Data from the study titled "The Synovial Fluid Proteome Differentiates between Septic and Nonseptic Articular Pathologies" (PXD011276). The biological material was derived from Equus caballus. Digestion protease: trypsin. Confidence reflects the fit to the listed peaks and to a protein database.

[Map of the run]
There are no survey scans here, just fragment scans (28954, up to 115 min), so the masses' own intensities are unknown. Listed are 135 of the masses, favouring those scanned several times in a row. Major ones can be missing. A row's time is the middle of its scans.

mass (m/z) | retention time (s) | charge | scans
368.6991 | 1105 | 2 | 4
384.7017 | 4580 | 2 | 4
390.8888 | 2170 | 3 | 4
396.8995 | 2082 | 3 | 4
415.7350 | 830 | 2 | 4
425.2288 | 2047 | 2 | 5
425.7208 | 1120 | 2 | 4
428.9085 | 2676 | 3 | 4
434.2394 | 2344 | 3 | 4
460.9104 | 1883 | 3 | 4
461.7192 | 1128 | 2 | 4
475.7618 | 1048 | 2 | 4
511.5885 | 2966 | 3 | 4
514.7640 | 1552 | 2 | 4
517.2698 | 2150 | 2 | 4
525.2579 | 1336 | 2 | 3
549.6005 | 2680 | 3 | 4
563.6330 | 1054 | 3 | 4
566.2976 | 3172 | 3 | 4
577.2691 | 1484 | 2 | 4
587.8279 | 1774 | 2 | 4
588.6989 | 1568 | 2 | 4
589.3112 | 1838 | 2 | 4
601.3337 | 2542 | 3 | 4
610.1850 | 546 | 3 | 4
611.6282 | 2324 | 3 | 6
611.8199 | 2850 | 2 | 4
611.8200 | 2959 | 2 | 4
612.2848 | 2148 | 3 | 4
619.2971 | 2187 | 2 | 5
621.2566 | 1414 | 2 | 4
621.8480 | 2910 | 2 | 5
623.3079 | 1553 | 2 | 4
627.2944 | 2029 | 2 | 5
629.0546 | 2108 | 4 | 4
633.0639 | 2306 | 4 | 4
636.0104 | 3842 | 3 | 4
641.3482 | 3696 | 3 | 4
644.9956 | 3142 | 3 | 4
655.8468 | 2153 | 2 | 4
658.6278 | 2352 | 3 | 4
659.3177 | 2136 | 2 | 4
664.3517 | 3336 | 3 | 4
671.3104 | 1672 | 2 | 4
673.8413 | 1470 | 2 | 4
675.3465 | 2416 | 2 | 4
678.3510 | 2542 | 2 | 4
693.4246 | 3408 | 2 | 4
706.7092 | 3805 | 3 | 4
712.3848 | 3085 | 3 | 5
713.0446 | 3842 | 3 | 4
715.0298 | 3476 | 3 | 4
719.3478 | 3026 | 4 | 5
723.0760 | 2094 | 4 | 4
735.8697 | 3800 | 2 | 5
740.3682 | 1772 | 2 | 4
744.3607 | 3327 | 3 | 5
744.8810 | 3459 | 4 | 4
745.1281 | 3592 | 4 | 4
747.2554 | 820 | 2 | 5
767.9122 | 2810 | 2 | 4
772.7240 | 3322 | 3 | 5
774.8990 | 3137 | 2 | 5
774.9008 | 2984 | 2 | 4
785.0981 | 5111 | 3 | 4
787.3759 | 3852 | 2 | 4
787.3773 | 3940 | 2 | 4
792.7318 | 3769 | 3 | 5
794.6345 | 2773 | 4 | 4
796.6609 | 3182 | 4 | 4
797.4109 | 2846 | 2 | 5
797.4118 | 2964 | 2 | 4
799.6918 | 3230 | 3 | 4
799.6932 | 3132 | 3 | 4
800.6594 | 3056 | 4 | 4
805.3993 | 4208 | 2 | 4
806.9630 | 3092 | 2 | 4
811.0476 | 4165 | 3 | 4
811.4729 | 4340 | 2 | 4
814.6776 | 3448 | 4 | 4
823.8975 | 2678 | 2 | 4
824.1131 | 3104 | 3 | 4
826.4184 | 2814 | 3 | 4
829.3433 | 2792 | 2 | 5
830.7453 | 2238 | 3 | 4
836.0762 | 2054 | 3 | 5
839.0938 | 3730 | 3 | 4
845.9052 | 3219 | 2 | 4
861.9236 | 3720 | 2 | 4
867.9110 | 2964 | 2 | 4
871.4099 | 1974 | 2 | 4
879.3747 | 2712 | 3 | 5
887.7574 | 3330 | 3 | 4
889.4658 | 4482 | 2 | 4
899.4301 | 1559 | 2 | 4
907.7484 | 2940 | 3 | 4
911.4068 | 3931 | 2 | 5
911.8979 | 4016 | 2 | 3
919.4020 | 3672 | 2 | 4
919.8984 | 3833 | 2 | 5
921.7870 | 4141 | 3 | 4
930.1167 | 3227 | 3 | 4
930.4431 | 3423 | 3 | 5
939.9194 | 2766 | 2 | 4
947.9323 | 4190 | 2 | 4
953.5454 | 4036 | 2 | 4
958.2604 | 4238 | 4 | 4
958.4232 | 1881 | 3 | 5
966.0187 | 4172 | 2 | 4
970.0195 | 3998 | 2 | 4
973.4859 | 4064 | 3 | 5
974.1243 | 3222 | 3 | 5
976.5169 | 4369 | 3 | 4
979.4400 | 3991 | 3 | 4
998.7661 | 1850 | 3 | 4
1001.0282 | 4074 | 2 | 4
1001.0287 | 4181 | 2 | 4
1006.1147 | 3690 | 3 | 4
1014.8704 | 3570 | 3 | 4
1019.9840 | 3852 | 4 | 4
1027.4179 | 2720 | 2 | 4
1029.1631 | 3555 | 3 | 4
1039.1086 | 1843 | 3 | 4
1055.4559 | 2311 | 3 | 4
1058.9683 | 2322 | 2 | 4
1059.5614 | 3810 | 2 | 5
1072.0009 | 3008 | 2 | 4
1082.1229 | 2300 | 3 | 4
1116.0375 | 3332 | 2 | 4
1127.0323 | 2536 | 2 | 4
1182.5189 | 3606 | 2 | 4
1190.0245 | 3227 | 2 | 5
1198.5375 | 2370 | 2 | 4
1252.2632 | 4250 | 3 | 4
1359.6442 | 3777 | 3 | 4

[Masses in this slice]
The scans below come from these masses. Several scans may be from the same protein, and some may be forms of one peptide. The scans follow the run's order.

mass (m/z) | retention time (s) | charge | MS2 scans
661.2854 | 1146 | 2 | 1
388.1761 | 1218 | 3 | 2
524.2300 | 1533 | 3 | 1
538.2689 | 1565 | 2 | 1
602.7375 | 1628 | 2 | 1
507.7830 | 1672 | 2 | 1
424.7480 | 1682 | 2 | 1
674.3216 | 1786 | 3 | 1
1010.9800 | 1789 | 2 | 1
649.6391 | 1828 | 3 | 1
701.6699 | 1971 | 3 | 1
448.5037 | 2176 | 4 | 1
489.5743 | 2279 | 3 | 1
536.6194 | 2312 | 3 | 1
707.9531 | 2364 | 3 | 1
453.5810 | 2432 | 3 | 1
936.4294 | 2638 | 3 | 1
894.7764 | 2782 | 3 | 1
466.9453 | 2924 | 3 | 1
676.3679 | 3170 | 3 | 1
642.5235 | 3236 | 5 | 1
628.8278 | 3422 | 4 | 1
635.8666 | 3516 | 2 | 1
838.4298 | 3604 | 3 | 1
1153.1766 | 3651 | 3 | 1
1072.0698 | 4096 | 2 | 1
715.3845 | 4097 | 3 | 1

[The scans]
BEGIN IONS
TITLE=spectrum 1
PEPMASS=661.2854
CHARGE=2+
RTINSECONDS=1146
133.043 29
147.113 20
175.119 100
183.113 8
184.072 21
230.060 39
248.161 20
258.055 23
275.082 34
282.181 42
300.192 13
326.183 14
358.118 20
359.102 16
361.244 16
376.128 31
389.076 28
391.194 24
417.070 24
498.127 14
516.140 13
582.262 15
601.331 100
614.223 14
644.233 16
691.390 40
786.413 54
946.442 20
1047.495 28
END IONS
Ion assignments: y1 +R (175.119); y3 +TD (391.194); y5 +PI (601.331); y7 +GQ (786.413); y8 +C(cam) (946.442); y9 +T (1047.495); b2 +C(cam)N (275.082); b3 +T (376.128); b2-NH3 (258.055); b3-H2O (358.118); b3-NH3 (359.102); a1 (133.043)
Matches: {"C(cam)NTC(cam)GQPITDR": "very high, 99%"}
From: Zyxin (ZYX, F7DZB2)

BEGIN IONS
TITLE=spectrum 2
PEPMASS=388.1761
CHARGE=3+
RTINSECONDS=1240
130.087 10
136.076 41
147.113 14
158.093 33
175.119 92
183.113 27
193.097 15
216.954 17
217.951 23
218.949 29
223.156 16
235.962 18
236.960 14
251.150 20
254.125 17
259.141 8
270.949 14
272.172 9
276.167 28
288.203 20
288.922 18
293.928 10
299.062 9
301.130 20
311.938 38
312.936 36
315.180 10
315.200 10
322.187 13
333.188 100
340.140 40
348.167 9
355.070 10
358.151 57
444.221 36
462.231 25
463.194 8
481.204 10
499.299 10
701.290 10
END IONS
Ion assignments: y1 +R (175.119); y2 +T (276.167); y3 +G (333.188); y4 +E (462.231); b3 +GYH (358.151); b6 +LN(deam)D (701.290); y1-NH3 (158.093); y2-NH3 (259.141); y3-H2O (315.180); y4-H2O (444.221); b3-H2O (340.140); a2 (193.097); internal-HL-CO (223.156); internal-HL (251.150); internal-YH (301.130); internal-HLN(deam)D (481.204); Imm-Y (136.076)
Matches: {"GYHLN(deam)DEGTR": "high, 90%"}
From: Fibulin-1 (FBLN1, A0A3Q2GXX5)

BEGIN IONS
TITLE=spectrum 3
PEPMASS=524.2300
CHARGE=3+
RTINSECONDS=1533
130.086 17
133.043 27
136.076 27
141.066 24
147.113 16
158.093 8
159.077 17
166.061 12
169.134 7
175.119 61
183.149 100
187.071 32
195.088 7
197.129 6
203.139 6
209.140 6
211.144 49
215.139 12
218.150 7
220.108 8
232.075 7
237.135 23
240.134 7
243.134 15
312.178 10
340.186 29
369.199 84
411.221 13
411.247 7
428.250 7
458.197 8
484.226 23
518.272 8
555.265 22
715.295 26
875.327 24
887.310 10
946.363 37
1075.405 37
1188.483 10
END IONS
Ion assignments: y1 +R (175.119); y2 +H (312.178); y3 +G (369.199); y4 +D (484.226); y5 +A (555.265); y6 +C(cam) (715.295); y7 +C(cam) (875.327); y8 +A (946.363); y9 +E (1075.405); y10 +L (1188.483); b2 +AD (187.071); y1-NH3 (158.093); a2 (159.077); internal-VP-CO (169.134); internal-PL-CO (183.149); internal-GH (195.088); internal-VP (197.129); internal-PL (211.144); internal-LE-CO (215.139); internal-AC(cam) (232.075); internal-LE (243.134); internal-PLE (340.186); internal-PLEA (411.221); Imm-C(cam) (133.043)
Matches: {"ADVPLEAC(cam)C(cam)ADGHR": "very high, 99%"}
From: Fibulin-1 (FBLN1, A0A3Q2GXX5)

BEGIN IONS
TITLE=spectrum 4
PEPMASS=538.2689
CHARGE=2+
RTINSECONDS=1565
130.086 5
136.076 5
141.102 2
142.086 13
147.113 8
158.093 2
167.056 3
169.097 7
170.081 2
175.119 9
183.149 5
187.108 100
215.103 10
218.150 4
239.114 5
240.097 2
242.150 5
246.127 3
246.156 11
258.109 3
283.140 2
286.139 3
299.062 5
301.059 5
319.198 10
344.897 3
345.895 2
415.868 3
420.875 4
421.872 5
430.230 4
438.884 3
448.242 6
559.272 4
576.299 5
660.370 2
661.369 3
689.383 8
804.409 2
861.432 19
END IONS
Ion assignments: y1 +K (147.113); y2 +A (218.150); y3 +T (319.198); y4 +E (448.242); y5 +Q (576.299); y6 +L (689.383); y7 +D (804.409); y8 +G (861.432); b2 +DV (215.103); y1-NH3 (130.086); y4-H2O (430.230); y5-NH3 (559.272); a2 (187.108); internal-QE-H2O (240.097); internal-LQ (242.150); internal-QE (258.109); internal-GDL (286.139)
Matches: {"DVGDLQETAK": "very high, 99%"}
From: Fibulin-1 (FBLN1, A0A3Q2GXX5)

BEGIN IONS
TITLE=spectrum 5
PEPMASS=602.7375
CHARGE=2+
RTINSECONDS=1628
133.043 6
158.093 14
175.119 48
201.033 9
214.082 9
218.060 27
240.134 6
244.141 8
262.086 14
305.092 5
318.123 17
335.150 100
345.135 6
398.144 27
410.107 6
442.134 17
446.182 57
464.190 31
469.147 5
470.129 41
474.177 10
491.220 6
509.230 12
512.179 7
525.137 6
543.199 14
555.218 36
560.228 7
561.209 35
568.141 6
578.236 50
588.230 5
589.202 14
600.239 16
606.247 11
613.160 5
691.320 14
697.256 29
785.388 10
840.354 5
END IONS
Ion assignments: y1 +R (175.119); y2 +C(cam) (335.150); y3 +E (464.190); y4 +N (578.236); y5 +I (691.320); b2 +TC(cam) (262.086); y1-NH3 (158.093); y2-NH3 (318.123); y3-H2O (446.182); y4-H2O (560.228); y4-NH3 (561.209); Imm-C(cam) (133.043)
Matches: {"TC(cam)IDINEC(cam)R + an aluminium ion in place of three protons (+23.958 Da) (site open)": "high, 90%"}
From: Fibulin-1 (FBLN1, A0A3Q2GXX5)

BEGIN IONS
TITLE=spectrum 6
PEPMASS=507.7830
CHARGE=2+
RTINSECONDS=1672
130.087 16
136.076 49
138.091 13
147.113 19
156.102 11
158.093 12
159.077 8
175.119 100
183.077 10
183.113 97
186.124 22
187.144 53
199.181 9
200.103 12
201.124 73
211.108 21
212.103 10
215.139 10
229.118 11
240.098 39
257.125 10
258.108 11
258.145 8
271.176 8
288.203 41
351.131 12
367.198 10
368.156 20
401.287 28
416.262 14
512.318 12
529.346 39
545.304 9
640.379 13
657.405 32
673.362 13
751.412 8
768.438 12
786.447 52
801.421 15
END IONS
Ion assignments: y1 +R (175.119); y2 +I (288.203); y3 +L (401.287); y4 +Q (529.346); y5 +Q (657.405); y6 +E (786.447); b2 +EV (229.118); y1-NH3 (158.093); y2-NH3 (271.176); y4-NH3 (512.318); y5-NH3 (640.379); y6-H2O (768.438); b2-H2O (211.108); a2 (201.124); internal-EQ-H2O (240.098); internal-QQ (257.125); internal-EQ (258.108)
Matches: {"EVEQQLIR": "very high, 99%"}
From: Chondroitin sulfate proteoglycan 4 (CSPG4, F6T201)

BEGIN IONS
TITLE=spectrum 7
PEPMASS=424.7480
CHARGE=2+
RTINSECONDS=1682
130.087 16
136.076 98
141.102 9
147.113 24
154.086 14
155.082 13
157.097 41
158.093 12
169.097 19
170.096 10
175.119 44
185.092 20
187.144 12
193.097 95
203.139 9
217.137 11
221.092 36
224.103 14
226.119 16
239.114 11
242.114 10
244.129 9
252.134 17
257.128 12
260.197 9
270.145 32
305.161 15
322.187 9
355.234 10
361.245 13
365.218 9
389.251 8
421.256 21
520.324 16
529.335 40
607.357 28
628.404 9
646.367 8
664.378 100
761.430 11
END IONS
Ion assignments: y1 +K (147.113); y2 +I (260.197); y3 +T (361.245); y5 +PA (529.335); y6 +V (628.404); b2 +GY (221.092); y1-NH3 (130.087); a2 (193.097); internal-PAT-H2O (252.134); internal-PAT (270.145); Imm-Y (136.076)
Matches: {"GYVPATIK": "very high, 99%"}
From: Signal transducer and activator of transcription (STAT6, F6WTW0)

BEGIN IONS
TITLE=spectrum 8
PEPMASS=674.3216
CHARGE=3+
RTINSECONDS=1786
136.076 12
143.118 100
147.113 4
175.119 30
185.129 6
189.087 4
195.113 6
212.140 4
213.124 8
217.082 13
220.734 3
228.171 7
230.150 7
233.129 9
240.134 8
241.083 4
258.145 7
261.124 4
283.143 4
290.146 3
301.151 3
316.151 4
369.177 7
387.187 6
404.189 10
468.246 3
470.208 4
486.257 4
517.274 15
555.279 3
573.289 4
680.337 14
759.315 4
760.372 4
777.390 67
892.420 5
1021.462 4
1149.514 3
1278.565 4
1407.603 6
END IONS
Ion assignments: y1 +R (175.119); y2 +D (290.146); y3 +N (404.189); y4 +L (517.274); y5 +Y (680.337); y6 +P (777.390); y7 +D (892.420); y8 +E (1021.462); y9 +Q (1149.514); y10 +E (1278.565); y11 +E (1407.603); b2 +(cam)-IS (258.145); b3 +E (387.187); b4 +V (486.257); b2-H2O (240.134); b3-H2O (369.177); b4-H2O (468.246); a1 (143.118); a2 (230.150); internal-SE-CO (189.087); internal-SE (217.082); internal-VK (228.171); internal-PY-CO (233.129); internal-PY (261.124); internal-SEV (316.151); Imm-Y (136.076)
Matches: {"(cam)-ISEVKEEQEDPYLNDR": "moderate, 75%"}
From: Fibulin-1 (FBLN1, A0A3Q2GXX5), if the peptide is right

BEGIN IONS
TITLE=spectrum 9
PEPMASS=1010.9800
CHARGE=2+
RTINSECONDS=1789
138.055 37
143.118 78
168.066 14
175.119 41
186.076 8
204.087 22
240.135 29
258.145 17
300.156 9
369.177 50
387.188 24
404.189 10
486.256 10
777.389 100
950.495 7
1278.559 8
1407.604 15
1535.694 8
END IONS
Ion assignments: y1 +R (175.119); y3 +ND (404.189); y6 +PYL (777.389); y10 (1278.559); y11 +E (1407.604); y12 +K (1535.694); b2 +(cam)-IS (258.145); b3 +E (387.188); b4 +V (486.256); b2-H2O (240.135); b3-H2O (369.177); a1 (143.118)
Matches: {"(cam)-ISEVKEEQEDPYLNDR": "moderate, 70%"}
From: Fibulin-1 (FBLN1, A0A3Q2GXX5), if the peptide is right

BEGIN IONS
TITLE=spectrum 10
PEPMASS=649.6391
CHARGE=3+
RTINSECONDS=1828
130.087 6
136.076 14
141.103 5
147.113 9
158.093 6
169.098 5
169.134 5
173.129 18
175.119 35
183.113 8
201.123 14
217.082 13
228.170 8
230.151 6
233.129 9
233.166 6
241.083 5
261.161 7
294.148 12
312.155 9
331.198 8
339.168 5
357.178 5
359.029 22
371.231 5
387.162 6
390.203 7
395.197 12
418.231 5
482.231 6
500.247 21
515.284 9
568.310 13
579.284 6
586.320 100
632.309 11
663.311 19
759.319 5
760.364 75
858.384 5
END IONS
Ion assignments: y1 +R (175.119); y3 +N(-nh3)D (387.162); y4 +L (500.247); y5 +Y (663.311); y6 +P (760.364); b2 +IS (201.123); y1-NH3 (158.093); y4-H2O (482.231); b2-H2O (183.113); b3-H2O (312.155); a2 (173.129); internal-SE (217.082); internal-VK (228.170); Imm-Y (136.076)
Matches: {"ISEVKEEQEDPYLN(-nh3)DR": "low, 40%"}
From: Fibulin-1 (FBLN1, A0A3Q2GXX5), if the peptide is right

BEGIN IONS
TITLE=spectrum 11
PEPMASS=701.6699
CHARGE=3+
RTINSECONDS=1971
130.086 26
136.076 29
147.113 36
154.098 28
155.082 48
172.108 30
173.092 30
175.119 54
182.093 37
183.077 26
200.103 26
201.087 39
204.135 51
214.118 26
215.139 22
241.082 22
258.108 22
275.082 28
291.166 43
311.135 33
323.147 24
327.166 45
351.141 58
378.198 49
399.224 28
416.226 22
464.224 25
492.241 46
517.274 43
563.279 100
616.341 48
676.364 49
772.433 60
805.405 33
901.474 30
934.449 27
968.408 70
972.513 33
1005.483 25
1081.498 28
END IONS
Ion assignments: y1 +K (147.113); y2 +G (204.135); y3 +S (291.166); y4 +S (378.198); y5 +N (492.241); y6 +A (563.279); y7 +I (676.364); y8 +E (805.405); y9 +E (934.449); y10 +A (1005.483); b2 +QA (200.103); y1-NH3 (130.086); b2-H2O (182.093); b2-NH3 (183.077); b3-NH3 (311.135); b8-NH3 (968.408); b9-NH3 (1081.498); a2 (172.108); internal-AE-CO (173.092); internal-AE (201.087); internal-QE (258.108)
Matches: {"QAQQERDELAEEIANSSGK": "very high, 99%"}
From: Myosin-9 (MYH9, F6X485)
Further peaks fit a co-eluting peptide: RQDSC(cam)KGDSGGPLVC(cam)GGVAEGVVTSGPR/4 at m/z 701.34, with y1 (175.119); y4 (416.226); y5 (517.274); y6 (616.341); y8 (772.433); y9 (901.474); y10 (972.513)

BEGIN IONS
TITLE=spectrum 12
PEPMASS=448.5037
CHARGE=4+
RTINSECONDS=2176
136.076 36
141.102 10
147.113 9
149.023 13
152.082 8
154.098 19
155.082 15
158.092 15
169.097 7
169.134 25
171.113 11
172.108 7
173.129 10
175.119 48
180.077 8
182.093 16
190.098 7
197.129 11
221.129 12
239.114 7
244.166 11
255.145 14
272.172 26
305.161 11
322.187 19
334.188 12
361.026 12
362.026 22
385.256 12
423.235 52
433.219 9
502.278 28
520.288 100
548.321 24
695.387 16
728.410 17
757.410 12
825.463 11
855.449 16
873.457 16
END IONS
Ion assignments: y1 +R (175.119); y2 +F (322.187); y3 +T (423.235); y4 +P (520.288); b2 +PV (197.129); b3 +H (334.188); b5 +TI (548.321); b8 +SHT (873.457); y1-NH3 (158.092); y2-NH3 (305.161); y4-H2O (502.278); b8-H2O (855.449); a2 (169.134); internal-HT (239.114)
Matches: {"PVHTISHTVVSLPTFR": "very high, 99%"}
From: Fibulin-1 (FBLN1, A0A3Q2GXX5)

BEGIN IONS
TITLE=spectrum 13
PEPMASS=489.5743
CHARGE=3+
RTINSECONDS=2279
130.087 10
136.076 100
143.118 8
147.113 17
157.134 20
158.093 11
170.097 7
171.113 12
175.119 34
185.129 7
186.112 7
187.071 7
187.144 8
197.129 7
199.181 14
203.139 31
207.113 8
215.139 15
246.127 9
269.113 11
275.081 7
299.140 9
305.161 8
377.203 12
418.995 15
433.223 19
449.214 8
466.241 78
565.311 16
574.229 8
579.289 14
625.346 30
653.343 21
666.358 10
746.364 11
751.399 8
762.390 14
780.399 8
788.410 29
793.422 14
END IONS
Ion assignments: y1 +R (175.119); y4 +GSF (466.241); y5 +V (565.311); y6 +T (666.358); y7 +N (780.399); b2 +LG (171.113); b5 +ENC(cam) (574.229); y1-NH3 (158.093); y2-NH3 (305.161); y4-NH3 (449.214); y7-H2O (762.390); a2 (143.118)
Matches: {"LGENC(cam)INTVGSFR": "very high, 99%"}
From: Fibulin-1 (FBLN1, A0A3Q2GXX5)

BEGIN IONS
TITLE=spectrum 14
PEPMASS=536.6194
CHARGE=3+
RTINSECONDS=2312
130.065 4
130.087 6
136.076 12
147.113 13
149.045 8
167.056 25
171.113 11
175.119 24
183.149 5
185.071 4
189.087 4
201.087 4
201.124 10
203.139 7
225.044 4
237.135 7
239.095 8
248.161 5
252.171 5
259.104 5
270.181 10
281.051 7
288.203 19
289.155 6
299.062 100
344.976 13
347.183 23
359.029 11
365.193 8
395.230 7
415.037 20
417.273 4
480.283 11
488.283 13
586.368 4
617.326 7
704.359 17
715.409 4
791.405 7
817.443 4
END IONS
Ion assignments: y1 +R (175.119); y2 +L (288.203); y4 +AE (488.283); y5 +E (617.326); y6 +S (704.359); y7 +L (817.443); b2 +HV (237.135); b3 +Q (365.193); b7 (791.405); b3-H2O (347.183)
Matches: {"HVQPTLDLSEAELR": "very high, 99%"}
From: Chondroitin sulfate proteoglycan 4 (CSPG4, F6T201)

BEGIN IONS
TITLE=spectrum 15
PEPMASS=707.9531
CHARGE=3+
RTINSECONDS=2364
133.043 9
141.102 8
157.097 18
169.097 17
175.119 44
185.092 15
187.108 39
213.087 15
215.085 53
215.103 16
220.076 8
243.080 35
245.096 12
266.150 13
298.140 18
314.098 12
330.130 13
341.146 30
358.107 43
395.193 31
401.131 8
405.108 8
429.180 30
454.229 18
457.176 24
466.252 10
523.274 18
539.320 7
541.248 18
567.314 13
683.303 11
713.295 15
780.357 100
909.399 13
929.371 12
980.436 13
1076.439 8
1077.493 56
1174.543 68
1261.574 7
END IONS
Ion assignments: y1 +R (175.119); y4 +PGH (466.252); y5 +G (523.274); y6 +C(cam) (683.303); y7 +P (780.357); y8 +E (909.399); y9 +A (980.436); y10 +P (1077.493); y11 +P (1174.543); y12 +S (1261.574); b2 +C(pyrocam)V (243.080); b3 +D (358.107); b4 +V (457.176); a2 (215.085); a4 (429.180); internal-PA-CO (141.102); internal-SP-CO (157.097); internal-PA (169.097); internal-SP (185.092); internal-VD-CO (187.108); internal-VD (215.103); internal-PPA (266.150); internal-PAE (298.140); internal-DVD (330.130); internal-PPAE (395.193); internal-DEC(cam) (405.108); Imm-C(cam) (133.043)
Matches: {"C(pyrocam)VDVDEC(cam)SPPAEPC(cam)GPGHR": "moderate, 75%"}
From: Fibulin-1 (FBLN1, A0A3Q2GXX5), if the peptide is right

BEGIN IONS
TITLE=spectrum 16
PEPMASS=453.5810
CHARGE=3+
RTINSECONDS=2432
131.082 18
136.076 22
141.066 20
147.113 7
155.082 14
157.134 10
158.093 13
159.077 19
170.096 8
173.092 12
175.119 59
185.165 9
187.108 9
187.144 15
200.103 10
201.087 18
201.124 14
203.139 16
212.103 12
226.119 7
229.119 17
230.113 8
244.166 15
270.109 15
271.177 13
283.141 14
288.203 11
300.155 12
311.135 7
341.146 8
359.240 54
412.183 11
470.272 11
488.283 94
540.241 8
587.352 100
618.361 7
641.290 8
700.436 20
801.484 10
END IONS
Ion assignments: y1 +R (175.119); y2 +I (288.203); y3 +A (359.240); y4 +E (488.283); y5 +V (587.352); y6 +I (700.436); y7 +T (801.484); b2 +GT (159.077); y1-NH3 (158.093); y2-NH3 (271.177); y4-H2O (470.272); b2-H2O (141.066); b3-H2O (270.109); b4-H2O (341.146); b5-H2O (412.183); b7-H2O (540.241); b8-H2O (641.290); a2 (131.082); internal-AT-H2O (155.082); internal-AT (173.092); internal-AAG (200.103); internal-EA (201.087); internal-VE-CO (201.124); internal-GAT-H2O (212.103); internal-VE (229.119); internal-GAT (230.113); internal-VEA (300.155)
Matches: {"GTEAAGATIVEAIR": "very high, 99%"}
From: Serpin family A member 1 (SERPINA1, F7CYP1)

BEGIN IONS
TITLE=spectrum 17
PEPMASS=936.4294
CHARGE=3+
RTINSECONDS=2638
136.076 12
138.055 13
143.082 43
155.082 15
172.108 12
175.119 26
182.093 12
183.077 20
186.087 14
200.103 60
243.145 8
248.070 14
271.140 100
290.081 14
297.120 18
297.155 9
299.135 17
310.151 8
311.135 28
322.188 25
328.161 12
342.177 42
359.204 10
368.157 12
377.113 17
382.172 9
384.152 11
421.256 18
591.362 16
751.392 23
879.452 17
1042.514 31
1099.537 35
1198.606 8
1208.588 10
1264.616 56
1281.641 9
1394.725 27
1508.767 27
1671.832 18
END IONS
Ion assignments: y1 +R (175.119); y2 +F (322.188); y3 +V (421.256); y5 +GL (591.362); y6 +C(cam) (751.392); y7 +Q (879.452); y8 +Y (1042.514); y9 +G (1099.537); y10 +V (1198.606); b2 +(cam)-AA (200.103); b3 +Q (328.161); b2-H2O (182.093); b3-H2O (310.151); b3-NH3 (311.135); b4-NH3 (382.172); a2 (172.108); internal-QG (186.087); internal-SC(cam) (248.070); internal-AQA (271.140); internal-C(cam)E (290.081); internal-SC(cam)E (377.113); Imm-Y (136.076)
Matches: {"(cam)-AAQAQGQSC(cam)EYNLMVGYQC(cam)GLVFR": "very low, 30%"}
From: Fibulin-1 (FBLN1, A0A3Q2GXX5), if the peptide is right

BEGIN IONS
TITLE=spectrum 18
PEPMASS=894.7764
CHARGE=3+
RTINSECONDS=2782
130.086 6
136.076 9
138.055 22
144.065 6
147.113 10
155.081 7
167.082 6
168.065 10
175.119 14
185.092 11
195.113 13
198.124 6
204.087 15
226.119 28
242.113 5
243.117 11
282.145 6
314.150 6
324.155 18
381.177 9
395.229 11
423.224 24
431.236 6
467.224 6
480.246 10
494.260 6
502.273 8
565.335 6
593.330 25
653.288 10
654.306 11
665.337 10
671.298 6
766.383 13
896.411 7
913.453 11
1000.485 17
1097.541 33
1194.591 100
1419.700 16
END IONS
Ion assignments: y1 +R (175.119); y3 +QQ (431.236); y4 +A (502.273); y5 +Y (665.337); y6 +T (766.383); y7 +F (913.453); y8 +S (1000.485); y9 +P (1097.541); y10 +P (1194.591); y12 +PQ (1419.700); b5 (494.260); b6 +V (593.330); a6 (565.335); internal-GP (155.081); internal-PS-H2O (167.082); internal-PS (185.092); internal-PP (195.113); internal-PQ-CO (198.124); internal-PQ (226.119); internal-PGS (242.113); internal-PPS (282.145); internal-PPE (324.155); internal-GPPE (381.177); internal-PPEV (423.224); internal-PGSPQ (467.224); Imm-Y (136.076)
Matches: {"LGPPEVPSSTGPGSPQPPSFTYAQQR": "high, 90%"}
From: Zyxin (ZYX, F7DZB2)

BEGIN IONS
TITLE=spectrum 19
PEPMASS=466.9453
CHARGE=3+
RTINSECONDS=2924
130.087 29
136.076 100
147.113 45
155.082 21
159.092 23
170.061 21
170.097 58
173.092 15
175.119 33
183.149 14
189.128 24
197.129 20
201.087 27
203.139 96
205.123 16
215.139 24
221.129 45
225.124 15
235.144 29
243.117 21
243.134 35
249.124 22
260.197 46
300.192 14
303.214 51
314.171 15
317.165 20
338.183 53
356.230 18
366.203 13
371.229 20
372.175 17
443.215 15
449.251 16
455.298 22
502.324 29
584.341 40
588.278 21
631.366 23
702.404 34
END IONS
Ion assignments: y1 +K (147.113); y2 +L (260.197); y4 +LE (502.324); y5 +E (631.366); y6 +A (702.404); b3 +KNL (356.230); b4 +V (455.298); b5 +E (584.341); b8²⁺ +LAE (449.251); y1-NH3 (130.087); y3-H2O (371.229); internal-ELA (314.171); internal-ELE (372.175); internal-ELAE (443.215)
Matches: {"KNLVELAELELK": "very high, 99%"}
From: Sorting nexin (SNX6, A0A9L0T431)

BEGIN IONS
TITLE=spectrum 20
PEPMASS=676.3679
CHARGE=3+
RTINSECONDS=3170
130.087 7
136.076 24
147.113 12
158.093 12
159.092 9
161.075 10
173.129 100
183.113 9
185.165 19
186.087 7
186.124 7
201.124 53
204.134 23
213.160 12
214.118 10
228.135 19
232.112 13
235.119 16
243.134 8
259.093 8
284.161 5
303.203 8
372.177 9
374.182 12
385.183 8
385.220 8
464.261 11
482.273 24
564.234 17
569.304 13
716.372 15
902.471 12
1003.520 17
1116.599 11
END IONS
Ion assignments: y1 +K (147.113); y3 +HT (385.220); y4 +P (482.273); y5 +S (569.304); y6 +F (716.372); y8 +SV (902.471); y9 +T (1003.520); y10 +L (1116.599); b2 +SL (201.124); y1-NH3 (130.087); y4-H2O (464.261); b2-H2O (183.113); a2 (173.129); internal-NA-CO (158.093); internal-NA (186.087); internal-VN-CO (186.124); internal-VN (214.118); internal-AGV (228.135); internal-PH (235.119); internal-NAQA (385.183)
Matches: {"SLAGVVNAQALTSVFSPHTK": "high, 90%"}
From: D-3-phosphoglycerate dehydrogenase (PHGDH, F7A9G6)

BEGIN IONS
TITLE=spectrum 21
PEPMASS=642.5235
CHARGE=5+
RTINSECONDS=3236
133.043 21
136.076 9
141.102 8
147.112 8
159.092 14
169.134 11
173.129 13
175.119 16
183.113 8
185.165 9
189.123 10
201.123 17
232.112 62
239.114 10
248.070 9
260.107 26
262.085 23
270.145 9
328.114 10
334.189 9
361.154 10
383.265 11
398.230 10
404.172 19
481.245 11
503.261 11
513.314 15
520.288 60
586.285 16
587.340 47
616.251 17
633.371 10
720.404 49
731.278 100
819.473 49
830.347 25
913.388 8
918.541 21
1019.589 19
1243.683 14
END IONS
Ion assignments: y1 +R (175.119); y4 +PTF (520.288); y5 +L (633.371); y6 +S (720.404); y7 +V (819.473); y8 +V (918.541); y9 +T (1019.589); y11 +SH (1243.683); b2 +SC(cam) (248.070); b3 +R (404.172); b5 +PN(deam) (616.251); b6 +D (731.278); b7 +V (830.347); y4-NH3 (503.261); b8-H2O (913.388); internal-VT-CO (173.129); internal-VT-H2O (183.113); internal-VT (201.123); internal-C(cam)V-CO (232.112); internal-HT (239.114); internal-C(cam)V (260.107); internal-TC(cam) (262.085); internal-PN(deam)D (328.114); internal-PVH (334.189); internal-VTC(cam) (361.154); Imm-C(cam) (133.043)
Matches: {"SC(cam)RPN(deam)DVTC(cam)VLDPVHTISHTVVSLPTFR": "high, 90%"}
From: Fibulin-1 (FBLN1, A0A3Q2GXX5)

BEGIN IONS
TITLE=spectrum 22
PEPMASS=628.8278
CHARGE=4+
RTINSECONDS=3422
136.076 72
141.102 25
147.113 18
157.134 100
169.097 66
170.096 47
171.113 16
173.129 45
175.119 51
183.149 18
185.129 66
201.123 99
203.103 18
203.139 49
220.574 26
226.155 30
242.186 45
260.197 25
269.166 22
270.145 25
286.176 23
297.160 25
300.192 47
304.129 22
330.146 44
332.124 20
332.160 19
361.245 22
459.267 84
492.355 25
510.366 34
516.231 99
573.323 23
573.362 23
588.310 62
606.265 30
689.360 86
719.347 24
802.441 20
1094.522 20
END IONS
Ion assignments: y1 +R (175.119); y4 +GNL (459.267); y5 +E (588.310); y6 +T (689.360); y7 +I (802.441); b2 +AI (185.129); b3 +T (286.176); a2 (157.134); internal-TPA (270.145); internal-PAY (332.160); internal-PANHAD (606.265); Imm-Y (136.076)
Matches: {"AITPAYPANHADIIFDITEGNLR": "high, 90%"}
From: Fibulin-1 (FBLN1, A0A3Q2GXX5)

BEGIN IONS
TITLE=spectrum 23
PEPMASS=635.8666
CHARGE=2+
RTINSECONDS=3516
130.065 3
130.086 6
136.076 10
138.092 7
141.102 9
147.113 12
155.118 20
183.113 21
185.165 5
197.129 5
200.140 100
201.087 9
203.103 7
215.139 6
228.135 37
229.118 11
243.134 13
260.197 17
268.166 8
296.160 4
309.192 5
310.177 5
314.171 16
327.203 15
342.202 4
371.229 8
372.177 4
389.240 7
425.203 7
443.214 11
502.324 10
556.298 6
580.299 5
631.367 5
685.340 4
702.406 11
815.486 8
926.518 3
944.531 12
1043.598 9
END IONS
Relative to scan 19, this peptide measures about 128.10 Da lighter. Recurring here: that scan's y1, y2, y4, y5 and y6. Moved by the same mass: scan 19's b3 to 228.135 (b2 here), b4 to 327.203 (b3 here).
Ion assignments: y1 +K (147.113); y2 +L (260.197); y3 +E (389.240); y4 +L (502.324); y5 +E (631.367); y6 +A (702.406); y7 +L (815.486); y8 +E (944.531); y9 +V (1043.598); b2 +NL (228.135); b3 +V (327.203); y1-NH3 (130.086); y3-H2O (371.229); y8-H2O (926.518); b3-H2O (309.192); b3-NH3 (310.177); a2 (200.140); internal-AE (201.087); internal-EL-CO (215.139); internal-VE (229.118); internal-EL (243.134); internal-ELA-H2O (296.160); internal-ELA (314.171); internal-LVE (342.202); internal-ELE (372.177); internal-ELAE (443.214)
Matches: {"NLVELAELELK": "very high, 99%"}
From: Sorting nexin (SNX6, A0A9L0T431)

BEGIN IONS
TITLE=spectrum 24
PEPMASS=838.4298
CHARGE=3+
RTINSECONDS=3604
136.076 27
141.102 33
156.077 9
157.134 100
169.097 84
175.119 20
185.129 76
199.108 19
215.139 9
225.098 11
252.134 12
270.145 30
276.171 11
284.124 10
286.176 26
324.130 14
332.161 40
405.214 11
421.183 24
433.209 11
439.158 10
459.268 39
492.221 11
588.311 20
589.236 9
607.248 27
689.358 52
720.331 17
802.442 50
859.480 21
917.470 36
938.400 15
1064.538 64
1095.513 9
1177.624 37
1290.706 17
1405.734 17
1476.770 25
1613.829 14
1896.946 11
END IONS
Relative to scan 22, this peptide measures about 0.99 Da heavier. The peaks in common include scan 22's b2, b3, y1, y4, y5, y6 and y7.
Ion assignments: y1 +R (175.119); y4 +GNL (459.268); y5 +E (588.311); y6 +T (689.358); y7 +I (802.442); y8 +D (917.470); y9 +F (1064.538); y10 +I (1177.624); y11 +I (1290.706); y12 +D (1405.734); y13 +A (1476.770); y14 +H (1613.829); y17 +PAN(deam) (1896.946); b2 +AI (185.129); b3 +T (286.176); a2 (157.134); internal-PA-CO (141.102); internal-PA (169.097); internal-TP (199.108); internal-IT (215.139); internal-TPA-H2O (252.134); internal-TPA (270.145); internal-PAN(deam) (284.124); internal-AN(deam)H (324.130); internal-PAY (332.161); internal-PAN(deam)H (421.183); internal-TPAY (433.209); internal-N(deam)HAD (439.158); internal-PAN(deam)HA (492.221); internal-PAN(deam)HAD (607.248); Imm-Y (136.076)
Matches: {"AITPAYPAN(deam)HADIIFDITEGNLR": "high, 85%"}
From: Fibulin-1 (FBLN1, A0A3Q2GXX5)

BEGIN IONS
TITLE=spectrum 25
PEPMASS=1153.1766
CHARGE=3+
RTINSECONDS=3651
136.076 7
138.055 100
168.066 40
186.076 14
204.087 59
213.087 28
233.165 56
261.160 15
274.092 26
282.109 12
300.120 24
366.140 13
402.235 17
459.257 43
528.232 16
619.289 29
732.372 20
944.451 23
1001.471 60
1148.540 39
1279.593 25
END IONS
Ion assignments: y4 (402.235); y5 +G (459.257); y6 +C(cam) (619.289); y7 +I (732.372); y9 +PD (944.451); y10 +G (1001.471); y11 +F (1148.540); y12 +M (1279.593); b2 +LF (261.160); a2 (233.165); internal-PD (213.087); internal-PDS-H2O (282.109); internal-PDS (300.120); internal-PDSLD (528.232); Imm-Y (136.076)
Matches: {"LFPDSLDQTDMHGDSEYNIMFGPDIC(cam)GPGTK": "high, 90%"}
From: Calreticulin (A0A9L0RBQ7)

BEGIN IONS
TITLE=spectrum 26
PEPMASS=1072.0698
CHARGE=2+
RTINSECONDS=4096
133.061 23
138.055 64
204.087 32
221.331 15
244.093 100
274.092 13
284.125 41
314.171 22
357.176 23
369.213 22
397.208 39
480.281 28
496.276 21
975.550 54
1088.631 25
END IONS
Ion assignments: y4 (480.281); y9 (975.550); y10 +L (1088.631); b2 +DQ (244.093); b3 +L (357.176); internal-PAD (284.125); internal-LEA (314.171); internal-LPAD (397.208); internal-PADIV (496.276)
Matches: {"DQLEAAQEAVLPADIVFSVK": "high, 90%"}
From: Chondroitin sulfate proteoglycan 4 (CSPG4, F6T201)

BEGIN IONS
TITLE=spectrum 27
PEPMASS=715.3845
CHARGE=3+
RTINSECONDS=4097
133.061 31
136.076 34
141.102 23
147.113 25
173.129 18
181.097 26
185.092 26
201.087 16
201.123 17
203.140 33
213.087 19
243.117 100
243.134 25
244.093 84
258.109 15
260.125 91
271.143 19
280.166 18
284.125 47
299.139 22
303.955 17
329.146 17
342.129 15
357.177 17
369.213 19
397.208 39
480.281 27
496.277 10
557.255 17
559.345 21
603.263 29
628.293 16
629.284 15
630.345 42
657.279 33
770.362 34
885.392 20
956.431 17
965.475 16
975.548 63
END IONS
Ion assignments: y1 +K (147.113); y4 +FSV (480.281); y9 (975.548); b2 +DQ (244.093); b3 +L (357.177); b5 +EA (557.255); b6 +A (628.293); b8 +QE (885.392); b9 +A (956.431); internal-PAD (284.125); internal-AQE (329.146); internal-LPAD (397.208); internal-PADIV (496.277)
Matches: {"DQLEAAQEAVLPADIVFSVK picked at isotope +1": "high, 90%"}
From: Chondroitin sulfate proteoglycan 4 (CSPG4, F6T201)

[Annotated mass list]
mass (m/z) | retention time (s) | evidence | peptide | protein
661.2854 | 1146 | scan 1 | C(cam)NTC(cam)GQPITDR | ZYX
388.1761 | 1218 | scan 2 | GYHLN(deam)DEGTR | FBLN1
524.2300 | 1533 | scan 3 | ADVPLEAC(cam)C(cam)ADGHR | FBLN1
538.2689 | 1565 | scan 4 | DVGDLQETAK | FBLN1
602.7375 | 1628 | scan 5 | TC(cam)IDINEC(cam)R with an aluminium ion in place of three protons (+23.958 Da) (unlocalised) | FBLN1
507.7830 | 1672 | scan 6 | EVEQQLIR | CSPG4
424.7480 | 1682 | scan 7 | GYVPATIK | STAT6
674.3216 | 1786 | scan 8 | (cam)-ISEVKEEQEDPYLNDR (uncertain) | FBLN1, if the peptide is right
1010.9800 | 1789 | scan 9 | (cam)-ISEVKEEQEDPYLNDR (uncertain) | FBLN1, if the peptide is right
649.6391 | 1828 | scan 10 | ISEVKEEQEDPYLN(-nh3)DR (only a guess) | FBLN1, if the peptide is right
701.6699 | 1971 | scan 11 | QAQQERDELAEEIANSSGK | MYH9
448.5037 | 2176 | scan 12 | PVHTISHTVVSLPTFR | FBLN1
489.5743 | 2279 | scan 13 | LGENC(cam)INTVGSFR | FBLN1
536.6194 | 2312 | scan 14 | HVQPTLDLSEAELR | CSPG4
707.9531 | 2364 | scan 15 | C(pyrocam)VDVDEC(cam)SPPAEPC(cam)GPGHR (uncertain) | FBLN1, if the peptide is right
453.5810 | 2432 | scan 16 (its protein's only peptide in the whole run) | GTEAAGATIVEAIR | SERPINA1 (rests on one peptide)
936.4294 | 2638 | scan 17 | (cam)-AAQAQGQSC(cam)EYNLMVGYQC(cam)GLVFR (only a guess) | FBLN1, if the peptide is right
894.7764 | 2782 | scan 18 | LGPPEVPSSTGPGSPQPPSFTYAQQR | ZYX
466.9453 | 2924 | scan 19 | KNLVELAELELK | SNX6
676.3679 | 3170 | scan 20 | SLAGVVNAQALTSVFSPHTK | PHGDH
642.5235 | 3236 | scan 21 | SC(cam)RPN(deam)DVTC(cam)VLDPVHTISHTVVSLPTFR | FBLN1
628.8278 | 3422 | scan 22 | AITPAYPANHADIIFDITEGNLR | FBLN1
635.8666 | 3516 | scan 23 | NLVELAELELK | SNX6
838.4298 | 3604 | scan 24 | AITPAYPAN(deam)HADIIFDITEGNLR | FBLN1
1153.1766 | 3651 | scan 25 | LFPDSLDQTDMHGDSEYNIMFGPDIC(cam)GPGTK | Calreticulin (A0A9L0RBQ7)
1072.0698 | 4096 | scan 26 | DQLEAAQEAVLPADIVFSVK | CSPG4
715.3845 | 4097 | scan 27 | DQLEAAQEAVLPADIVFSVK picked at isotope +1 | CSPG4

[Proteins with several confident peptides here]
- Scans 1 and 18: 2 peptides of Zyxin (ZYX, F7DZB2). These scans cover residues 392-417 and 541-551 of its 669 residues.
- Scans 2, 3, 4, 5, 12, 13, 21, 22 and 24: 8 peptides of Fibulin-1 (FBLN1, A0A3Q2GXX5). These scans cover residues 28-41, 156-165, 231-243, 346-355, 398-406, 582-609 and 622-644 of its 705 residues. Scans 8, 9, 10, 15 and 17 may belong here too.
- Scans 6, 14, 26 and 27: 3 peptides of Chondroitin sulfate proteoglycan 4 (CSPG4, F6T201). These scans cover residues 456-469, 1265-1284 and 1429-1436 of its 2326 residues.
- Scans 19 and 23: 2 peptides of Sorting nexin (SNX6, A0A9L0T431). These scans cover residues 375-386 of its 394 residues.